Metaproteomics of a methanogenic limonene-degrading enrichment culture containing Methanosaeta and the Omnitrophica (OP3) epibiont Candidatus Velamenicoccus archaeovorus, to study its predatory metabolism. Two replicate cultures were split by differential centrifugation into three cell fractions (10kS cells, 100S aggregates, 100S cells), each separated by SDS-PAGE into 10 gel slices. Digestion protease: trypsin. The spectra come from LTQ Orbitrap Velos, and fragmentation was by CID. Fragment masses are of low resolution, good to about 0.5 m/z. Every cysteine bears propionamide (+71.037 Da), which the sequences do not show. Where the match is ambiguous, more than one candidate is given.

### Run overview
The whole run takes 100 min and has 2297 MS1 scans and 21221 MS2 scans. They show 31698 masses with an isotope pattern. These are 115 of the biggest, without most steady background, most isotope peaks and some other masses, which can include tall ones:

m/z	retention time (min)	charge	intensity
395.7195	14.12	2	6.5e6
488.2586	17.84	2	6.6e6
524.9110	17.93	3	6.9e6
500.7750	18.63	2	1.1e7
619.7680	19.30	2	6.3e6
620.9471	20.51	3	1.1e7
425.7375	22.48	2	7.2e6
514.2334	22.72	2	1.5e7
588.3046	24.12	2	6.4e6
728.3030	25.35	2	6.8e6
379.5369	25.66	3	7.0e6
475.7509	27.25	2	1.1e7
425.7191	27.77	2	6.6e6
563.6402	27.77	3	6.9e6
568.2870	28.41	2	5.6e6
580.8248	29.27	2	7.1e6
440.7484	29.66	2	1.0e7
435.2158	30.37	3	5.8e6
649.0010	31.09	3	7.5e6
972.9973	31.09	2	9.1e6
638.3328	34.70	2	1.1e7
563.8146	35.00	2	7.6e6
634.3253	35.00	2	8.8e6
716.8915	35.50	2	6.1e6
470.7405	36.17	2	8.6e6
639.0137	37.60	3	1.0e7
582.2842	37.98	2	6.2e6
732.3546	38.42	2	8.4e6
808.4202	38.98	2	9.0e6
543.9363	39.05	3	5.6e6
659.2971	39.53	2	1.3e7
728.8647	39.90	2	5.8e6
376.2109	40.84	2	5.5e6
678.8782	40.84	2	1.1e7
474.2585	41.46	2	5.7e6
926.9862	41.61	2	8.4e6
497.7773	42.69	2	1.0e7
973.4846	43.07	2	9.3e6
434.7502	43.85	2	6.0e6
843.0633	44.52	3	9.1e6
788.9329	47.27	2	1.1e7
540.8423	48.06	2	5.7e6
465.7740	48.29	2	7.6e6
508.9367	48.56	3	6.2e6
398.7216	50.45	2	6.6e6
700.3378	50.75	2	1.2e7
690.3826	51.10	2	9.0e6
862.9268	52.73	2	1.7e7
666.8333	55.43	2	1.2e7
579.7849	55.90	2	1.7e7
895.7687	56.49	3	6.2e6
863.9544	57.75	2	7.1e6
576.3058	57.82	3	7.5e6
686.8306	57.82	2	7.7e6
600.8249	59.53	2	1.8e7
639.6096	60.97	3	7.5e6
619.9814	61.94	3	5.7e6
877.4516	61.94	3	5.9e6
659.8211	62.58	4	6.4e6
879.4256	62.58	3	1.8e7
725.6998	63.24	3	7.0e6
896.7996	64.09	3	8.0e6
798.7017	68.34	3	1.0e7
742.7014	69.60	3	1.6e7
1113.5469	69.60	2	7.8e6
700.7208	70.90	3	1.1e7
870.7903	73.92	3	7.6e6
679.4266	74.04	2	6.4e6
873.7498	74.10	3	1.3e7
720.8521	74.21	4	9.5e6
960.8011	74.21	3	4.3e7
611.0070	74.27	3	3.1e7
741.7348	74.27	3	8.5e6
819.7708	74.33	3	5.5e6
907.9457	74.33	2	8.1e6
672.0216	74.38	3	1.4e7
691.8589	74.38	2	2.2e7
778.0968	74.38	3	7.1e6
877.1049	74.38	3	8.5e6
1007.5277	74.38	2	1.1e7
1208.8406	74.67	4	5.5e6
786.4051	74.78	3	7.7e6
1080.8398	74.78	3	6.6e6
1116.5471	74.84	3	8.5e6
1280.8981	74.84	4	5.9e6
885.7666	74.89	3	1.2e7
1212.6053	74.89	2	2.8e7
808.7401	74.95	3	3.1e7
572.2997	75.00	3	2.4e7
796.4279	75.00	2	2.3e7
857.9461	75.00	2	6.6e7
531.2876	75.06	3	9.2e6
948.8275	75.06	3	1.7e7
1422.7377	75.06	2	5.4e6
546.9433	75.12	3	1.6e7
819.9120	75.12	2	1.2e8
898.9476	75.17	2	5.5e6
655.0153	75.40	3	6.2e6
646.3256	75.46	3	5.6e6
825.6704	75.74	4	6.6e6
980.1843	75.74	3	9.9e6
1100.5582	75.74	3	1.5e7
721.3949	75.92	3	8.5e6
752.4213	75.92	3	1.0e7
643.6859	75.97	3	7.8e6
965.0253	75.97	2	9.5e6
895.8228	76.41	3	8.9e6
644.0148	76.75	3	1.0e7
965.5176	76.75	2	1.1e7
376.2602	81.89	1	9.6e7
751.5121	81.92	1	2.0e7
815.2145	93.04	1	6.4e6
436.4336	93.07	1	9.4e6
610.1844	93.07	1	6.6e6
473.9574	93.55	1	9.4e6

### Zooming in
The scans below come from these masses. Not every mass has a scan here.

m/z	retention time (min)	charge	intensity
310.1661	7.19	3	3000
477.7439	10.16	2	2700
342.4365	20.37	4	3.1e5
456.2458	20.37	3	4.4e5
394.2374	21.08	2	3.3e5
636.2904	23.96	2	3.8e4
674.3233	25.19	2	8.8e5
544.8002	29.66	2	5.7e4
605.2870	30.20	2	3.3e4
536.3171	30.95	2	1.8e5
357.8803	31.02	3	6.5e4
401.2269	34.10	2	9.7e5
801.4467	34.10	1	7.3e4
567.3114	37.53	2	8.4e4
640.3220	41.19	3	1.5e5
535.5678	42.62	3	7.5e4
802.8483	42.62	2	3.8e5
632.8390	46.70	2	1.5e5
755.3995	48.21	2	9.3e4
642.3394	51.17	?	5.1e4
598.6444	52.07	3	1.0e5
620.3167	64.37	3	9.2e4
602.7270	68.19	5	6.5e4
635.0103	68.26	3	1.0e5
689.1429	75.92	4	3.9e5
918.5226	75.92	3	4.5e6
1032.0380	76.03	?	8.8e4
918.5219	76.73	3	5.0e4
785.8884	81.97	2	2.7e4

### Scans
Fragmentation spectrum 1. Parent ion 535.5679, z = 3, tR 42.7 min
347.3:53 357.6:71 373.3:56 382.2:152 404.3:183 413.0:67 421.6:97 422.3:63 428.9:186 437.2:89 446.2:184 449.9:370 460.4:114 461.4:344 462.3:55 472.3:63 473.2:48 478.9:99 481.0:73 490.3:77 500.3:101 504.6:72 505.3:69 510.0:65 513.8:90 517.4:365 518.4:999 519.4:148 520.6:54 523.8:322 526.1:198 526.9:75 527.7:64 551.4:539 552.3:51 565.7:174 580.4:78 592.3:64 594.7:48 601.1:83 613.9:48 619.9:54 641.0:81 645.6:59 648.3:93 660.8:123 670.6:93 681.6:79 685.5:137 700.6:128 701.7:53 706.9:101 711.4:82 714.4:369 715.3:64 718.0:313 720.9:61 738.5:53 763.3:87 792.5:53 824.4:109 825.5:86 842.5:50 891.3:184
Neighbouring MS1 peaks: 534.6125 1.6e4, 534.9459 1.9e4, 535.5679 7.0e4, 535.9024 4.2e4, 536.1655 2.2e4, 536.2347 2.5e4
Marked peaks:
m/z 347.3: y3 +SIK
m/z 404.3: y4 +G
m/z 551.4: y5 +F
m/z 714.4: y6 +Y
m/z 842.5: y7 +Q
m/z 421.6: y7^2+
m/z 648.3: b5
m/z 763.3: b6 +D
m/z 382.2: b6^2+
m/z 891.3: b7 +Q
m/z 446.2: b7^2+
m/z 437.2: b7-H2O^2+
m/z 552.3: y5 isotope
m/z 715.3: y6 isotope
Sequence: DQQM[Oxidation]EDQYFGSIK (high)

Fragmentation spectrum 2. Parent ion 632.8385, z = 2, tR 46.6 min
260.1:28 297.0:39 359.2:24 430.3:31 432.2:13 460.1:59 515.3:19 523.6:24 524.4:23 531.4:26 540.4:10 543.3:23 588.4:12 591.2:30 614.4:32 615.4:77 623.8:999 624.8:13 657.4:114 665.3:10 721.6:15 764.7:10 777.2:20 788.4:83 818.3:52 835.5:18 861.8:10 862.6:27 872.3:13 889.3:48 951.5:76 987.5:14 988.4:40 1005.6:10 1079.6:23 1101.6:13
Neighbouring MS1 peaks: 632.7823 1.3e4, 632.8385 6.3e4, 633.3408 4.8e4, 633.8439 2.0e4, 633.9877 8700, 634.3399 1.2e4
Marked peaks:
m/z 260.1: y2 +LK
m/z 359.2: y3 +V
m/z 430.3: y4 +A
m/z 543.3: y5 +L
m/z 657.4: y6 +N
m/z 788.4: y7 +M
m/z 951.5: y8 +Y
m/z 1079.6: y9 +Q
m/z 297.0: b3-NH3
m/z 460.1: b4-NH3
m/z 591.2: b5-NH3
m/z 818.3: b7-NH3
m/z 889.3: b8-NH3
m/z 987.5: b9-H2O
m/z 988.4: b9-NH3
m/z 1101.6: b10-NH3
m/z 623.8: prec-H2O^2+
Sequence: QGQYMNLAVLK (high)

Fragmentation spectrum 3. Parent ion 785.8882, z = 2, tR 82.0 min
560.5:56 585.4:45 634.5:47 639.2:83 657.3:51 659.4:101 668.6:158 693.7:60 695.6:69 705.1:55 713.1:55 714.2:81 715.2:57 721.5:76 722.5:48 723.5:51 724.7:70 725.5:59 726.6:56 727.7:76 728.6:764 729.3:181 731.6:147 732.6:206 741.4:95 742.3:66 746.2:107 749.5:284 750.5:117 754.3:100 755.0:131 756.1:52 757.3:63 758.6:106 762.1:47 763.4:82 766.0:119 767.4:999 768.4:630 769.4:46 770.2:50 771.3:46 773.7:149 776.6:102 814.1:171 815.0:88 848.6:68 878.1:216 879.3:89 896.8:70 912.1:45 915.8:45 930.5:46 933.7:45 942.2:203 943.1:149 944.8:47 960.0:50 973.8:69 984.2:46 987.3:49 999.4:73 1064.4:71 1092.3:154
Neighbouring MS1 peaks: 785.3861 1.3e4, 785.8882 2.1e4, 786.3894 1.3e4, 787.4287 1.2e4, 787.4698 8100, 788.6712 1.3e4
Marked peaks: nothing assigned
Sequence: unassigned

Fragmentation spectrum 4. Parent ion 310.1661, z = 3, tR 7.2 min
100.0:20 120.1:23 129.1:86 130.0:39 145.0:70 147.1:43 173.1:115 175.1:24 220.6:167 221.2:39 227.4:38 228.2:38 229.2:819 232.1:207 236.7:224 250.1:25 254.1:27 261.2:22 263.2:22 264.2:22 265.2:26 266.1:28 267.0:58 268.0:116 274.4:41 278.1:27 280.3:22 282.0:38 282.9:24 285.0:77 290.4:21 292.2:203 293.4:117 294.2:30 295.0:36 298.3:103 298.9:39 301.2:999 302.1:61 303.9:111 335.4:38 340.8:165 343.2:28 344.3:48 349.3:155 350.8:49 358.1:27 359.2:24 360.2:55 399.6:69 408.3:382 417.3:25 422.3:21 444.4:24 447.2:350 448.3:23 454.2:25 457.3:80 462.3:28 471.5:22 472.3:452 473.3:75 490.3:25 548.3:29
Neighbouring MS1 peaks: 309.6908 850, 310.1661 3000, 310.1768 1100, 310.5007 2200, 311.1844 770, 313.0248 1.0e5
Marked peaks:
m/z 175.1: y1 +R
m/z 232.1: y2 +G
m/z 360.2: y3 +Q
m/z 457.3: y4 +P
m/z 229.2: y4^2+
m/z 408.3: y7^2+ +KDD
m/z 472.3: b4
m/z 236.7: b4^2+
m/z 349.3: b6^2+ +PQ
m/z 473.3: b4 isotope
Sequence: IKDDPQGR (high)

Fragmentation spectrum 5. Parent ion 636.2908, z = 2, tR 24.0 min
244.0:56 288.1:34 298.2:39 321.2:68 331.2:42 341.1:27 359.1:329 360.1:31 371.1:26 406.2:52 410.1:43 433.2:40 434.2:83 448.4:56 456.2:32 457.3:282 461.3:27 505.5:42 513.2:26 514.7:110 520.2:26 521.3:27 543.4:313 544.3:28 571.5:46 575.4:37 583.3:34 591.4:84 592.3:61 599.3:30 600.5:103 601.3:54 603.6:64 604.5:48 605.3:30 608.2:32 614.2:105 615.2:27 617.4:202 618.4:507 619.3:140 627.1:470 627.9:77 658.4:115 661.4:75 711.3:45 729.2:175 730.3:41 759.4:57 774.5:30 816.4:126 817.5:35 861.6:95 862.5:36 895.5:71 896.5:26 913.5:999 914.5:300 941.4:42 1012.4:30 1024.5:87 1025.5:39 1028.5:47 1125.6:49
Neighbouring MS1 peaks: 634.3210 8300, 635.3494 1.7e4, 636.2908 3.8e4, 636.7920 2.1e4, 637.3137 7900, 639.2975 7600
Marked peaks:
m/z 331.2: y3 +ALK
m/z 543.4: y5 +PD
m/z 658.4: y6 +D
m/z 759.4: y7 +T
m/z 816.4: y8 +G
m/z 913.5: y9 +P
m/z 457.3: y9^2+
m/z 1028.5: y10 +D
m/z 514.7: y10^2+
m/z 244.0: b3 +AGD
m/z 359.1: b4 +D
m/z 456.2: b5 +P
m/z 513.2: b6 +G
m/z 614.2: b7 +T
m/z 729.2: b8 +D
m/z 941.4: b10 +PD
m/z 1012.4: b11 +A
m/z 895.5: y9-H2O
m/z 341.1: b4-H2O
m/z 711.3: b8-H2O
m/z 627.1: prec-H2O^2+
m/z 360.1: b4 isotope
m/z 544.3: y5 isotope
m/z 615.2: b7 isotope
m/z 730.3: b8 isotope
m/z 817.5: y8 isotope
m/z 896.5: y9-H2O isotope
m/z 914.5: y9 isotope
Sequence: AGDDPGTDPDALK (high)

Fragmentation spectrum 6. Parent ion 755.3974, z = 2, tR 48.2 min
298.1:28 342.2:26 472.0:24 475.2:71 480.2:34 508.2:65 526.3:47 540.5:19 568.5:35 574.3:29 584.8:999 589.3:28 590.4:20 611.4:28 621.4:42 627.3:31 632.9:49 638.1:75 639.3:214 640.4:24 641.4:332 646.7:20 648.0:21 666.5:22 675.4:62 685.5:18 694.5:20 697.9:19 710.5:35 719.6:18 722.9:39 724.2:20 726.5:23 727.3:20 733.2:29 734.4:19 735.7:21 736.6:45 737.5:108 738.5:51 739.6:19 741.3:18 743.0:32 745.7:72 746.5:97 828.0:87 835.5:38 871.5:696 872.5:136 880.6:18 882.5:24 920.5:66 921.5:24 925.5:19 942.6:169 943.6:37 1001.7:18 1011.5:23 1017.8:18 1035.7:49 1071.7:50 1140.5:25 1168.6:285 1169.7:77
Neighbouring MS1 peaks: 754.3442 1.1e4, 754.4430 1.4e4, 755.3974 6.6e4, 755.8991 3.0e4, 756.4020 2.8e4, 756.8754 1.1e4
Marked peaks:
m/z 475.2: y4
m/z 574.3: y5 +V
m/z 675.4: y6 +T
m/z 871.5: y8 +PV
m/z 942.6: y9 +A
m/z 1071.7: y10 +E
m/z 1168.6: y11 +P
m/z 584.8: y11^2+
m/z 641.4: y12^2+ +L
m/z 342.2: b3 +IDL
m/z 568.5: b5 +PE
m/z 639.3: b6 +A
m/z 835.5: b8 +PV
m/z 1035.7: b10 +TV
m/z 621.4: b6-H2O
m/z 611.4: a6
m/z 746.5: prec-H2O^2+
m/z 640.4: b6 isotope
m/z 872.5: y8 isotope
m/z 943.6: y9 isotope
m/z 1169.7: y11 isotope
Sequence: IDLPEAPVTVNADR (high)

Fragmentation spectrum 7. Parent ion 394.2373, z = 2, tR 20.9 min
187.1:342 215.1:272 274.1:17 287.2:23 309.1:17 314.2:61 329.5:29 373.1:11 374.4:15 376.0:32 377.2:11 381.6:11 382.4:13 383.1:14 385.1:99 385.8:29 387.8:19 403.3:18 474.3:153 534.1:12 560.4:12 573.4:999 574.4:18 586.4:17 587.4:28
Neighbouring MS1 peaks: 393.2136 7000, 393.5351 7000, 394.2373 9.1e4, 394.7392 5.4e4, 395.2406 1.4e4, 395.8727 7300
Marked peaks:
m/z 474.3: y4
m/z 573.4: y5 +V
m/z 287.2: y5^2+
m/z 215.1: b2 +VD
m/z 314.2: b3 +V
m/z 187.1: a2
m/z 385.1: prec-H2O^2+
m/z 574.4: y5 isotope
Sequence: VDVVSIR (low) or TLVELGR (very low) or LLSADIR (very low)
The evidence is split between these peptides.

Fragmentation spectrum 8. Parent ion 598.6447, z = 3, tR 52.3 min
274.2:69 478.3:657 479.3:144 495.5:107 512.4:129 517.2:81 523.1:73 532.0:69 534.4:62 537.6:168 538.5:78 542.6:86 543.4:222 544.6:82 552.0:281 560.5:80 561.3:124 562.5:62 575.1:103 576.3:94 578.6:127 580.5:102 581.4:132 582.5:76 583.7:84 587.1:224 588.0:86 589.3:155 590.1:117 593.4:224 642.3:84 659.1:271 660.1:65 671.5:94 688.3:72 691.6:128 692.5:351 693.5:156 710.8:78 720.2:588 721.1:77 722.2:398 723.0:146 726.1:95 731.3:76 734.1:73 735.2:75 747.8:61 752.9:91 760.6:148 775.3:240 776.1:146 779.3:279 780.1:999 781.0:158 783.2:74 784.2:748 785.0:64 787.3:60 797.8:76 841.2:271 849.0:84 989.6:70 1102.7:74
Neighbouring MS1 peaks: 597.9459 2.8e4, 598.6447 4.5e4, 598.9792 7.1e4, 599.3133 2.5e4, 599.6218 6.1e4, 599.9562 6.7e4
Marked peaks:
m/z 274.2: y2 +VR
m/z 478.3: y4 +GF
m/z 593.4: y5 +D
m/z 692.5: y6 +V
m/z 691.6: y12^2+
m/z 720.2: y13^2+ +G
m/z 784.2: y14^2+ +Q
m/z 523.1: y14^3+
m/z 841.2: y15^2+ +N
m/z 561.3: y15^3+
m/z 560.5: b5
m/z 688.3: b6 +K
m/z 989.6: b9 +EGD
m/z 495.5: b9^2+
m/z 1102.7: b10 +L
m/z 552.0: b10^2+
m/z 659.1: b12^2+ +VD
m/z 479.3: y4 isotope
m/z 693.5: y6 isotope
Sequence: INQGFKEGDLVDGFVR (high)

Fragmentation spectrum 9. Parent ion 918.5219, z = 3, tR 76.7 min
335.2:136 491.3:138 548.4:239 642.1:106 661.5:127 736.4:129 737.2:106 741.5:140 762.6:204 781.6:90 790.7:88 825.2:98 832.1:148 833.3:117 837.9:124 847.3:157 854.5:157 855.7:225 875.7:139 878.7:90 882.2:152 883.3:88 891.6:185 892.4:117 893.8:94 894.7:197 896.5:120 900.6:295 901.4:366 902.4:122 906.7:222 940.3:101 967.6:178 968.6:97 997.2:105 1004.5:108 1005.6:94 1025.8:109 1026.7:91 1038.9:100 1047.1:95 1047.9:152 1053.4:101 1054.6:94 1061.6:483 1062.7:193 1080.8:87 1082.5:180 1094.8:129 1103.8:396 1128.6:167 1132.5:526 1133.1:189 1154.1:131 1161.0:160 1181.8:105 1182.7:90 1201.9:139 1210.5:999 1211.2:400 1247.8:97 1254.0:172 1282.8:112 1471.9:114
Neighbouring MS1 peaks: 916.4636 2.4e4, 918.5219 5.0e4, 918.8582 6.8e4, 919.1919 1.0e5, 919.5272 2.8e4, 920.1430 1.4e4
Marked peaks:
m/z 335.2: y3 +STK
m/z 491.3: y5 +GV
m/z 548.4: y6 +G
m/z 661.5: y7 +L
m/z 762.6: y8 +T
m/z 891.6: y9 +E
m/z 1004.5: y10 +I
m/z 1061.6: y11 +G
m/z 1471.9: y15
m/z 736.4: y15^2+
m/z 741.5: b7
m/z 854.5: b8 +L
m/z 967.6: b9 +L
m/z 1082.5: b10 +D
m/z 1181.8: b11 +V
m/z 1282.8: b12 +T
m/z 642.1: b12^2+
m/z 790.7: b15^2+ +PLS
m/z 847.3: b16^2+ +L
m/z 875.7: b17^2+ +G
m/z 1047.1: b20^2+ +IET
m/z 1103.8: b21^2+ +L
m/z 1132.5: b22^2+ +G
m/z 1161.0: b23^2+ +G
m/z 1210.5: b24^2+ +V
m/z 1254.0: b25^2+ +S
m/z 781.6: b15-H2O^2+
m/z 1094.8: b21-H2O^2+
m/z 892.4: y9 isotope
m/z 968.6: b9 isotope
m/z 1062.7: y11 isotope
m/z 1182.7: b11 isotope
Sequence: GDIKDVLLLDVTPLSLGIETLGGVSTK (high)

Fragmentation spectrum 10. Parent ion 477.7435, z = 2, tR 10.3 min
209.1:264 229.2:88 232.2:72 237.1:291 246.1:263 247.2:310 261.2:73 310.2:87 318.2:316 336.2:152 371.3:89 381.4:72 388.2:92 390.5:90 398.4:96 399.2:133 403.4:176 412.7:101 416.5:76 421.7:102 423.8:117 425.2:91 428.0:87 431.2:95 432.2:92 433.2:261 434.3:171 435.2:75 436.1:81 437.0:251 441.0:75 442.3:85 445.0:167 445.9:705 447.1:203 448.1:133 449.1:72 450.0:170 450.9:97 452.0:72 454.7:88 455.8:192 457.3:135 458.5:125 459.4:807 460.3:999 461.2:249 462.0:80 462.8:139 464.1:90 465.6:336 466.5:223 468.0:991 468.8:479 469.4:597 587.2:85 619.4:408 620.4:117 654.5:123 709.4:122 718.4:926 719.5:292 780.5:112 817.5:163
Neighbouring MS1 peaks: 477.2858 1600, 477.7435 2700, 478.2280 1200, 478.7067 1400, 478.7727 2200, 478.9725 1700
Marked peaks:
m/z 246.1: y2 +AR
m/z 619.4: y5 +PM[Oxidation]E
m/z 310.2: y5^2+
m/z 718.4: y6 +V
m/z 817.5: y7 +V
m/z 237.1: b2 +HV
m/z 336.2: b3 +V
m/z 433.2: b4 +P
m/z 709.4: b6 +M[Oxidation]E
m/z 229.2: y2-NH3
m/z 318.2: b3-H2O
m/z 209.1: a2
m/z 620.4: y5 isotope
m/z 719.5: y6 isotope
Sequence: HVVPM[Oxidation]EAR (medium)

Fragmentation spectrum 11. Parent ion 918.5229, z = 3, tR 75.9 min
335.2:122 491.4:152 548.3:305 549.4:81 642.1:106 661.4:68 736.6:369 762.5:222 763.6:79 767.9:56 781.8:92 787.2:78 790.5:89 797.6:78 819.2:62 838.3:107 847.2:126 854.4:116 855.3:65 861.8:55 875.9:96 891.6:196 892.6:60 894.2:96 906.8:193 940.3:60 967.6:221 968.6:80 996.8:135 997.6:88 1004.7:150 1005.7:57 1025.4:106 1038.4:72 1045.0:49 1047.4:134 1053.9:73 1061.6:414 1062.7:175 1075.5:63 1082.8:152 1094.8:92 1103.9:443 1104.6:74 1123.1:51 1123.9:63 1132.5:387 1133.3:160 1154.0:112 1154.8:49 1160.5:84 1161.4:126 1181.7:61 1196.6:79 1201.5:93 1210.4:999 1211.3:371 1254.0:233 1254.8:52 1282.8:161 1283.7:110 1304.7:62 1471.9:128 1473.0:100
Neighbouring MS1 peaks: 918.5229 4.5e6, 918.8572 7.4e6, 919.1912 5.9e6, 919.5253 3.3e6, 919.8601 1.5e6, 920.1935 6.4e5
Same precursor as scan 9. Shared peaks include that scan's y6, y7, y8, y9, y10, y11, y15 and y15^2+.
Marked peaks:
m/z 335.2: y3 +STK
m/z 491.4: y5 +GV
m/z 548.3: y6 +G
m/z 661.4: y7 +L
m/z 762.5: y8 +T
m/z 891.6: y9 +E
m/z 1004.7: y10 +I
m/z 1061.6: y11 +G
m/z 1471.9: y15
m/z 736.6: y15^2+
m/z 787.2: y16^2+ +T
m/z 894.2: y18^2+ +DV
m/z 854.4: b8
m/z 967.6: b9 +L
m/z 1181.7: b11 +DV
m/z 1282.8: b12 +T
m/z 642.1: b12^2+
m/z 790.5: b15^2+ +PLS
m/z 847.2: b16^2+ +L
m/z 875.9: b17^2+ +G
m/z 996.8: b19^2+ +IE
m/z 1047.4: b20^2+ +T
m/z 1103.9: b21^2+ +L
m/z 1132.5: b22^2+ +G
m/z 1160.5: b23^2+ +G
m/z 1210.4: b24^2+ +V
m/z 1254.0: b25^2+ +S
m/z 1038.4: b20-H2O^2+
m/z 1094.8: b21-H2O^2+
m/z 549.4: y6 isotope
m/z 763.6: y8 isotope
m/z 855.3: b8 isotope
m/z 892.6: y9 isotope
m/z 968.6: b9 isotope
m/z 1005.7: y10 isotope
m/z 1062.7: y11 isotope
m/z 1283.7: b12 isotope
m/z 1473.0: y15 isotope
Sequence: GDIKDVLLLDVTPLSLGIETLGGVSTK (high)

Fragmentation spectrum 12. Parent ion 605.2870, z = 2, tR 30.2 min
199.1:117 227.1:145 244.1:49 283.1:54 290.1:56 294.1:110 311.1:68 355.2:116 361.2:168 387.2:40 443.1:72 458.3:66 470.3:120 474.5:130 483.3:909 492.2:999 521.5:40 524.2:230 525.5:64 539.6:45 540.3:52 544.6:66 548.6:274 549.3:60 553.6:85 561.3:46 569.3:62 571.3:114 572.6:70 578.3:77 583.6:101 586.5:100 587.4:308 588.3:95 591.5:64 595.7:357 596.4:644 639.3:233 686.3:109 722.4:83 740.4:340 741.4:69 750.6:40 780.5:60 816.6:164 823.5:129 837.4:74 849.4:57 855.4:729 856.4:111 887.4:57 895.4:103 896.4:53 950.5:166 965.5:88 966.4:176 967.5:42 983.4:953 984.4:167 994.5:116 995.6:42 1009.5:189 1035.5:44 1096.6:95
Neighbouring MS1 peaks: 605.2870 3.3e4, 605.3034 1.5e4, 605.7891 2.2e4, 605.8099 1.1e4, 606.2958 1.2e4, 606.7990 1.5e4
Marked peaks:
m/z 290.1: y2 +DR
m/z 361.2: y3 +A
m/z 524.2: y4 +Y
m/z 639.3: y5 +D
m/z 740.4: y6 +T
m/z 855.4: y7 +D
m/z 983.4: y8 +Q
m/z 492.2: y8^2+
m/z 1096.6: y9 +L
m/z 227.1: b2 +LL
m/z 355.2: b3 +Q
m/z 470.3: b4 +D
m/z 571.3: b5 +T
m/z 686.3: b6 +D
m/z 849.4: b7 +Y
m/z 1035.5: b9 +AD
m/z 722.4: y6-H2O
m/z 837.4: y7-H2O
m/z 965.5: y8-H2O
m/z 966.4: y8-NH3
m/z 483.3: y8-H2O^2+
m/z 199.1: a2
m/z 596.4: prec-H2O^2+
m/z 741.4: y6 isotope
m/z 856.4: y7 isotope
m/z 967.5: y8-NH3 isotope
m/z 984.4: y8 isotope
Sequence: LLQDTDYADR (fairly high)

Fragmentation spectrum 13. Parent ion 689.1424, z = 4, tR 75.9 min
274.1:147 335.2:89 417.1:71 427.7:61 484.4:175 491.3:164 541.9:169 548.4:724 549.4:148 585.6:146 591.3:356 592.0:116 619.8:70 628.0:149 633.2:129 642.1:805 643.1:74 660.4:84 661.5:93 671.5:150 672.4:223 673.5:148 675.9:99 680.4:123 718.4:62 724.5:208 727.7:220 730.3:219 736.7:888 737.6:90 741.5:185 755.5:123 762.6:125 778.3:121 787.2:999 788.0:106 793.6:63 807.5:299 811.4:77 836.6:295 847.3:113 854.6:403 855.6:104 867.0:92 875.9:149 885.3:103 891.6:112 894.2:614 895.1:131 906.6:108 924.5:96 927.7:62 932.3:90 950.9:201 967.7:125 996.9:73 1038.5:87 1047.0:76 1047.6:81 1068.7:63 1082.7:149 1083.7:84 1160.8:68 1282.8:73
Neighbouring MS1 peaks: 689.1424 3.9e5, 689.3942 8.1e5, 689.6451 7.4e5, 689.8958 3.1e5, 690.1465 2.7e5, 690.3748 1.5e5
The same neutral mass as scan 9, in a different charge state. Recurring here: that scan's b23^2+, y3, y5, y6, y7, y8, y9 and y15^2+.
Marked peaks:
m/z 335.2: y3 +STK
m/z 491.3: y5 +GV
m/z 548.4: y6 +G
m/z 661.5: y7 +L
m/z 762.6: y8 +T
m/z 891.6: y9 +E
m/z 736.7: y15^2+
m/z 787.2: y16^2+ +T
m/z 894.2: y18^2+ +DV
m/z 950.9: y19^2+ +L
m/z 741.5: b7
m/z 854.6: b8 +L
m/z 427.7: b8^2+
m/z 967.7: b9 +L
m/z 484.4: b9^2+
m/z 1082.7: b10 +D
m/z 541.9: b10^2+
m/z 591.3: b11^2+ +V
m/z 1282.8: b12 +T
m/z 642.1: b12^2+
m/z 847.3: b16^2+
m/z 875.9: b17^2+ +G
m/z 932.3: b18^2+ +I
m/z 996.9: b19^2+ +E
m/z 1047.0: b20^2+ +T
m/z 1160.8: b23^2+ +LGG
m/z 724.5: b7-NH3
m/z 836.6: y17^2+ or b8-H2O
m/z 549.4: y6 isotope
m/z 855.6: b8 isotope
m/z 1083.7: b10 isotope
Sequence: GDIKDVLLLDVTPLSLGIETLGGVSTK (high)

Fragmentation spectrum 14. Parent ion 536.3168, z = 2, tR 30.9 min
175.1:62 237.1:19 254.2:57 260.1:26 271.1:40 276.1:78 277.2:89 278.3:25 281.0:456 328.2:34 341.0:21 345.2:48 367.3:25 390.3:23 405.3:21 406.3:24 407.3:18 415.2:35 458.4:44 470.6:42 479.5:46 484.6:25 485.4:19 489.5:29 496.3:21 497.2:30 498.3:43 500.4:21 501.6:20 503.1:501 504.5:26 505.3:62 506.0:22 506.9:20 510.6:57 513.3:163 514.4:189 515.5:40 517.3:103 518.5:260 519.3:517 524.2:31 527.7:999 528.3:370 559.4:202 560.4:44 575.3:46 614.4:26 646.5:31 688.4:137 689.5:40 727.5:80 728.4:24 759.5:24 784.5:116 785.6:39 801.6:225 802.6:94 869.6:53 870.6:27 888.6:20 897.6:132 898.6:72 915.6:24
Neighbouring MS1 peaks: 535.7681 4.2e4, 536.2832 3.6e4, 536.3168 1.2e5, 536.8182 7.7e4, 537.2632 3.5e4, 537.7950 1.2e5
Marked peaks:
m/z 175.1: y1 +R
m/z 345.2: y3 +GL
m/z 458.4: y4 +L
m/z 559.4: y5 +T
m/z 688.4: y6 +E
m/z 801.6: y7 +L
m/z 513.3: b4
m/z 614.4: b5 +T
m/z 727.5: b6 +L
m/z 784.5: b7 +G
m/z 897.6: b8 +L
m/z 328.2: y3-NH3
m/z 254.2: b2-NH3
m/z 367.3: b3-NH3
m/z 496.3: b4-NH3
m/z 869.6: a8
m/z 527.7: prec-H2O^2+
m/z 560.4: y5 isotope
m/z 689.5: y6 isotope
m/z 728.4: b6 isotope
m/z 785.6: b7 isotope
m/z 802.6: y7 isotope
m/z 898.6: b8 isotope
Sequence: NRLETLGLR (high)

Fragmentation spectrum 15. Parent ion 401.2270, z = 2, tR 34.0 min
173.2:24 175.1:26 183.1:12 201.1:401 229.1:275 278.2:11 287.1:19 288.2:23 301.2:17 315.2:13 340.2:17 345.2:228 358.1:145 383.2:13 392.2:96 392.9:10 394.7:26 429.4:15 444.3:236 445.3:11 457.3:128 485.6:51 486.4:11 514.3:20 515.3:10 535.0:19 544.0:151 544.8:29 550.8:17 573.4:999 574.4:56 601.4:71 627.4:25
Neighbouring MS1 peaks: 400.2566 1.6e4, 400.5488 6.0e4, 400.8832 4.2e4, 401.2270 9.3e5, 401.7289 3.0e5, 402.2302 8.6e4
Marked peaks:
m/z 175.1: y1 +R
m/z 288.2: y2 +I
m/z 345.2: y3 +G
m/z 444.3: y4 +V
m/z 573.4: y5 +E
m/z 229.1: b2 +DI
m/z 358.1: b3 +E
m/z 457.3: b4 +V
m/z 514.3: b5 +G
m/z 627.4: b6 +I
m/z 201.1: a2
m/z 392.2: prec-H2O^2+
m/z 445.3: y4 isotope
m/z 574.4: y5 isotope
Sequence: DIEVGIR (high)

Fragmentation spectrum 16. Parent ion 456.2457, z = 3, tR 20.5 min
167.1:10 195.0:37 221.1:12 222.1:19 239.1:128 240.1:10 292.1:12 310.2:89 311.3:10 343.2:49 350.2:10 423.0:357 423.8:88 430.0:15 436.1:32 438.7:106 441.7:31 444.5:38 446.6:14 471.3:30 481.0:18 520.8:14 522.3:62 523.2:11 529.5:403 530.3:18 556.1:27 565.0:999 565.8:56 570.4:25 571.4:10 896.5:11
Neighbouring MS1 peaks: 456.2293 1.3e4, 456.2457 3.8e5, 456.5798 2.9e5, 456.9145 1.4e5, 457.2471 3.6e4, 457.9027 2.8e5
Marked peaks:
m/z 343.2: y3 +PAR
m/z 471.3: y4 +K
m/z 570.4: y5 +V
m/z 529.5: y9^2+
m/z 565.0: y10^2+ +A
m/z 239.1: b2 +TH
m/z 310.2: b3 +A
m/z 522.3: b5 +PD
m/z 423.0: y7^2+ or y11^3+
m/z 523.2: b5 isotope
m/z 571.4: y5 isotope
Sequence: THAPDFQVKPAR (high)

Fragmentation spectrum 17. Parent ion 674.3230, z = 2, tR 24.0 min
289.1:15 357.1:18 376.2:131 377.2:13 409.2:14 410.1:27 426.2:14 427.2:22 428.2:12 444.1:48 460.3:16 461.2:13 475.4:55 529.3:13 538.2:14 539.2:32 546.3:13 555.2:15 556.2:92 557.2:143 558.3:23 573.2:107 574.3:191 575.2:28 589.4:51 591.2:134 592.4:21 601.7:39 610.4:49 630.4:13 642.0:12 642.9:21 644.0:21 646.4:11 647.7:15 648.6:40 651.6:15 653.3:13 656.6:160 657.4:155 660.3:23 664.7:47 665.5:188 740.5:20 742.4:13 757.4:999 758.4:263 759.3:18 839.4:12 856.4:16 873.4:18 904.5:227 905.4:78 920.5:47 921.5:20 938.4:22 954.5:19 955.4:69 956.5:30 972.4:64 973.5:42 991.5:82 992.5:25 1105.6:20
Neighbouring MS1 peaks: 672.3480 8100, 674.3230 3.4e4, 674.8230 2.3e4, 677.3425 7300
Marked peaks: nothing assigned
Sequence: unknown

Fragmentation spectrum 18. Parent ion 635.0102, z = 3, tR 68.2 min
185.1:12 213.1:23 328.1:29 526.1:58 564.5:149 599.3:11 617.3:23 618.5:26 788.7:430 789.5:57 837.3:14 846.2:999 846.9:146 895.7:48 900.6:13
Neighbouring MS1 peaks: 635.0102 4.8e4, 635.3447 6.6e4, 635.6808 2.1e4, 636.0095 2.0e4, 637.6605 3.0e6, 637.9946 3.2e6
Marked peaks:
m/z 618.5: y10^2+
m/z 788.7: y13^2+ +PQD
m/z 526.1: y13^3+
m/z 846.2: y14^2+ +D
m/z 564.5: y14^3+
m/z 895.7: y15^2+ +V
m/z 213.1: b2 +LV
m/z 328.1: b3 +D
Sequence: LVDPQDYLSVIKEEVR (fairly high)

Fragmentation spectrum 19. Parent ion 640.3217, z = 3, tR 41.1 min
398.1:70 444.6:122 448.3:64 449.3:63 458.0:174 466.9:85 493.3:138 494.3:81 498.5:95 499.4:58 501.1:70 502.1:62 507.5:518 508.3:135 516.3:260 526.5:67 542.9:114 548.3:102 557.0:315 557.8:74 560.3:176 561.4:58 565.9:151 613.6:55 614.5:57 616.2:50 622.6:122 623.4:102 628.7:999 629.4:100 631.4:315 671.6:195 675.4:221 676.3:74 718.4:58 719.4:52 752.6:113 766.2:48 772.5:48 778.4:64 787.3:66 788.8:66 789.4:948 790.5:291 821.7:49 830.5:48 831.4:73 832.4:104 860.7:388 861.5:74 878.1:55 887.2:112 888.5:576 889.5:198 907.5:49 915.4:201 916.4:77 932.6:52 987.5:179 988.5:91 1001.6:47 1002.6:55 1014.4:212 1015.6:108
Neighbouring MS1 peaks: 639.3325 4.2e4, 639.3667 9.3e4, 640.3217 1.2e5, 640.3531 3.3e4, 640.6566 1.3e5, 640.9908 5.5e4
Marked peaks:
m/z 560.3: y6
m/z 675.4: y7 +D
m/z 789.4: y8 +N
m/z 888.5: y9 +V
m/z 444.6: y9^2+
m/z 987.5: y10 +V
m/z 752.6: y14^2+
m/z 860.7: y16^2+ +TD
m/z 932.6: b8
m/z 466.9: b8^2+
m/z 565.9: b10^2+ +VV
m/z 830.5: b16^2+
m/z 398.1: b4-H2O
m/z 787.3: b7-NH3
m/z 915.4: b8-NH3
m/z 507.5: b9-H2O^2+
m/z 557.0: b10-H2O^2+
m/z 516.3: b9^2+ or a5
m/z 887.2: b17^2+ or y17-H2O^2+
m/z 561.4: y6 isotope
m/z 676.3: y7 isotope
m/z 790.5: y8 isotope
m/z 889.5: y9 isotope
m/z 916.4: b8-NH3 isotope
m/z 988.5: y10 isotope
Sequence: QATDKEMQVVNDTAAGLK (high)

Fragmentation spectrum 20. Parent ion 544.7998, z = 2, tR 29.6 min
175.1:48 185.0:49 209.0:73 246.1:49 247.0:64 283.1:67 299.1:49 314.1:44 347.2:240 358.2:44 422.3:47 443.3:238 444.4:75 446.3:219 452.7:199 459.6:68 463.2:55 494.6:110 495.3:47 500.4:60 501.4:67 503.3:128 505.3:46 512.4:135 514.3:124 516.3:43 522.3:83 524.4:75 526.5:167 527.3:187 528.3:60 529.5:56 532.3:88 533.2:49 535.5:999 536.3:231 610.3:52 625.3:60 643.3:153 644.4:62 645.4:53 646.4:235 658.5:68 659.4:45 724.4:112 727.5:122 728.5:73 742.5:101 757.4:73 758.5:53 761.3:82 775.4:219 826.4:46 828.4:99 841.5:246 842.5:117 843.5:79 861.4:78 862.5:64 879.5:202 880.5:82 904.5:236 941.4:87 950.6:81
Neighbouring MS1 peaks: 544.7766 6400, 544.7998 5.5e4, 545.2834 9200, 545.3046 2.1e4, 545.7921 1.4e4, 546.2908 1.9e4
Marked peaks: nothing assigned
Sequence: no confident match

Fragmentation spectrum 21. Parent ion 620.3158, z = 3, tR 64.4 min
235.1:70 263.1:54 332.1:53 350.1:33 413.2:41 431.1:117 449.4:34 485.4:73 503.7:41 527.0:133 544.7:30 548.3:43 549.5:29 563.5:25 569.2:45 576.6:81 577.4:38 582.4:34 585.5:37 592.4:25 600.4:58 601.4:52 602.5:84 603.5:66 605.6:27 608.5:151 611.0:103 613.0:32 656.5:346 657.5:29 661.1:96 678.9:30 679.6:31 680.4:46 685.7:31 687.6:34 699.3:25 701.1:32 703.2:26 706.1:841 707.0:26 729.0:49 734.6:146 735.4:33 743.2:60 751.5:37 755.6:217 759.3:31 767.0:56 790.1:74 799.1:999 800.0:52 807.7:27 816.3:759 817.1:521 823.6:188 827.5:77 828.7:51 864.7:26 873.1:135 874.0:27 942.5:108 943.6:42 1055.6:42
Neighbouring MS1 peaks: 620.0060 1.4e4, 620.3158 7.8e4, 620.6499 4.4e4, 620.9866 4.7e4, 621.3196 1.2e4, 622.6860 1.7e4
Marked peaks:
m/z 485.4: y4
m/z 600.4: y5 +D
m/z 699.3: y6 +V
m/z 613.0: y11^2+
m/z 656.5: y12^2+ +S
m/z 706.1: y13^2+ +V
m/z 755.6: y14^2+ +V
m/z 799.1: y15^2+ +S
m/z 263.1: b2 +DF
m/z 350.1: b3 +S
m/z 548.3: b5 +VV
m/z 332.1: b3-H2O
m/z 431.1: b4-H2O
m/z 235.1: a2
Sequence: DFSVVSSMGHIVDLPQK (high)

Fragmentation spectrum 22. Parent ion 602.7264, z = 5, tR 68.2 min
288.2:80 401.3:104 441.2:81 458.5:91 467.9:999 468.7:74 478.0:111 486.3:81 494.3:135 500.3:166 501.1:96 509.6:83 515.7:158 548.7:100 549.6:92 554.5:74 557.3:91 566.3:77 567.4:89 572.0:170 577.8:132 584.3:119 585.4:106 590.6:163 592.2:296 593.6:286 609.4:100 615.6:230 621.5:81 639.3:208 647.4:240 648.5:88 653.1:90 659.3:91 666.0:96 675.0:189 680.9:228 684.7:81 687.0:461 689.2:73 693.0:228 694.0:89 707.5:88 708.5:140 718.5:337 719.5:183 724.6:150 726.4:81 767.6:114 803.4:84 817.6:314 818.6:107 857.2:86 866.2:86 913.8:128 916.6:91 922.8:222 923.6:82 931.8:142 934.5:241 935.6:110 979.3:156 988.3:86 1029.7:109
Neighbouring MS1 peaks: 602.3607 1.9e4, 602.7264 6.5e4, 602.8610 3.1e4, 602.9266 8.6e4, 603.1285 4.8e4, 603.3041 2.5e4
Marked peaks:
m/z 494.3: y4
m/z 609.4: y5 +D
m/z 708.5: y6 +V
m/z 934.5: y8 +PE
m/z 467.9: y8^2+
m/z 724.6: y13^2+
m/z 500.3: b4
m/z 817.6: b7 +VAF
m/z 931.8: b17^2+
m/z 988.3: b18^2+ +L
m/z 675.0: b12^2+ or y12^2+
m/z 818.6: b7 isotope
m/z 935.6: y8 isotope
Sequence: EKEIVAFHEAGHTLVSLLTPEVDPLHK (high)

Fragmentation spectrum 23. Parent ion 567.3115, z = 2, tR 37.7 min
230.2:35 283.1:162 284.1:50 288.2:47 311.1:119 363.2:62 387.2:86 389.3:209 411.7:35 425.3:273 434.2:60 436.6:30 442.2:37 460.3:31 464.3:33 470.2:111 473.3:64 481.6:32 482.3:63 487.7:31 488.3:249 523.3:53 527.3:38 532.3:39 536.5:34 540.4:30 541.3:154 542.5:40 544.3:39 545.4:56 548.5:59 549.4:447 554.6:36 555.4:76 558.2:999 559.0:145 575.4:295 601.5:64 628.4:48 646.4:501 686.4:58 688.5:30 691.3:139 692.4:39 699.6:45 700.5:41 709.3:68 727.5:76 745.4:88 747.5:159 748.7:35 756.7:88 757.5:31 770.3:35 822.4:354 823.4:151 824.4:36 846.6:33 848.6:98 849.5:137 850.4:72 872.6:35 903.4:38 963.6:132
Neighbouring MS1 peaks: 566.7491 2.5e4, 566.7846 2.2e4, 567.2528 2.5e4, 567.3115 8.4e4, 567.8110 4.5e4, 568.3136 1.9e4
Marked peaks: nothing assigned
Sequence: no confident match

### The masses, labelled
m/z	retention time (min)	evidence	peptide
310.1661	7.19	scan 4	IKDDPQGR
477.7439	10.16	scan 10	HVVPM[Oxidation]EAR (uncertain)
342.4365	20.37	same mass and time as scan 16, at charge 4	THAPDFQVKPAR
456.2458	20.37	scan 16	THAPDFQVKPAR
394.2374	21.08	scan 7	VDVVSIR (only a guess)
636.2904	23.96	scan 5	AGDDPGTDPDALK
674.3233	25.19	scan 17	no label
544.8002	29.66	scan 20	no label
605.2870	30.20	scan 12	LLQDTDYADR
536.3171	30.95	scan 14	NRLETLGLR
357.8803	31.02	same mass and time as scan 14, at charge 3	NRLETLGLR
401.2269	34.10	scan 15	DIEVGIR
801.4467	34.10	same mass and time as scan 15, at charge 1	DIEVGIR
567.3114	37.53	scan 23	no label
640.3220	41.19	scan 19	QATDKEMQVVNDTAAGLK
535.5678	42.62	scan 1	DQQM[Oxidation]EDQYFGSIK
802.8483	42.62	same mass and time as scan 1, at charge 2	DQQM[Oxidation]EDQYFGSIK
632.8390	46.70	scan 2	QGQYMNLAVLK
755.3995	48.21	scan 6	IDLPEAPVTVNADR
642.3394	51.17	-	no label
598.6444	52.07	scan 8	INQGFKEGDLVDGFVR
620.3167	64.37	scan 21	DFSVVSSMGHIVDLPQK
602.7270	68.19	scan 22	EKEIVAFHEAGHTLVSLLTPEVDPLHK
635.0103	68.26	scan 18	LVDPQDYLSVIKEEVR
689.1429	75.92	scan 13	GDIKDVLLLDVTPLSLGIETLGGVSTK
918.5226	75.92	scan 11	GDIKDVLLLDVTPLSLGIETLGGVSTK
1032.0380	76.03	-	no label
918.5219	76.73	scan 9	GDIKDVLLLDVTPLSLGIETLGGVSTK
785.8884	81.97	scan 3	no label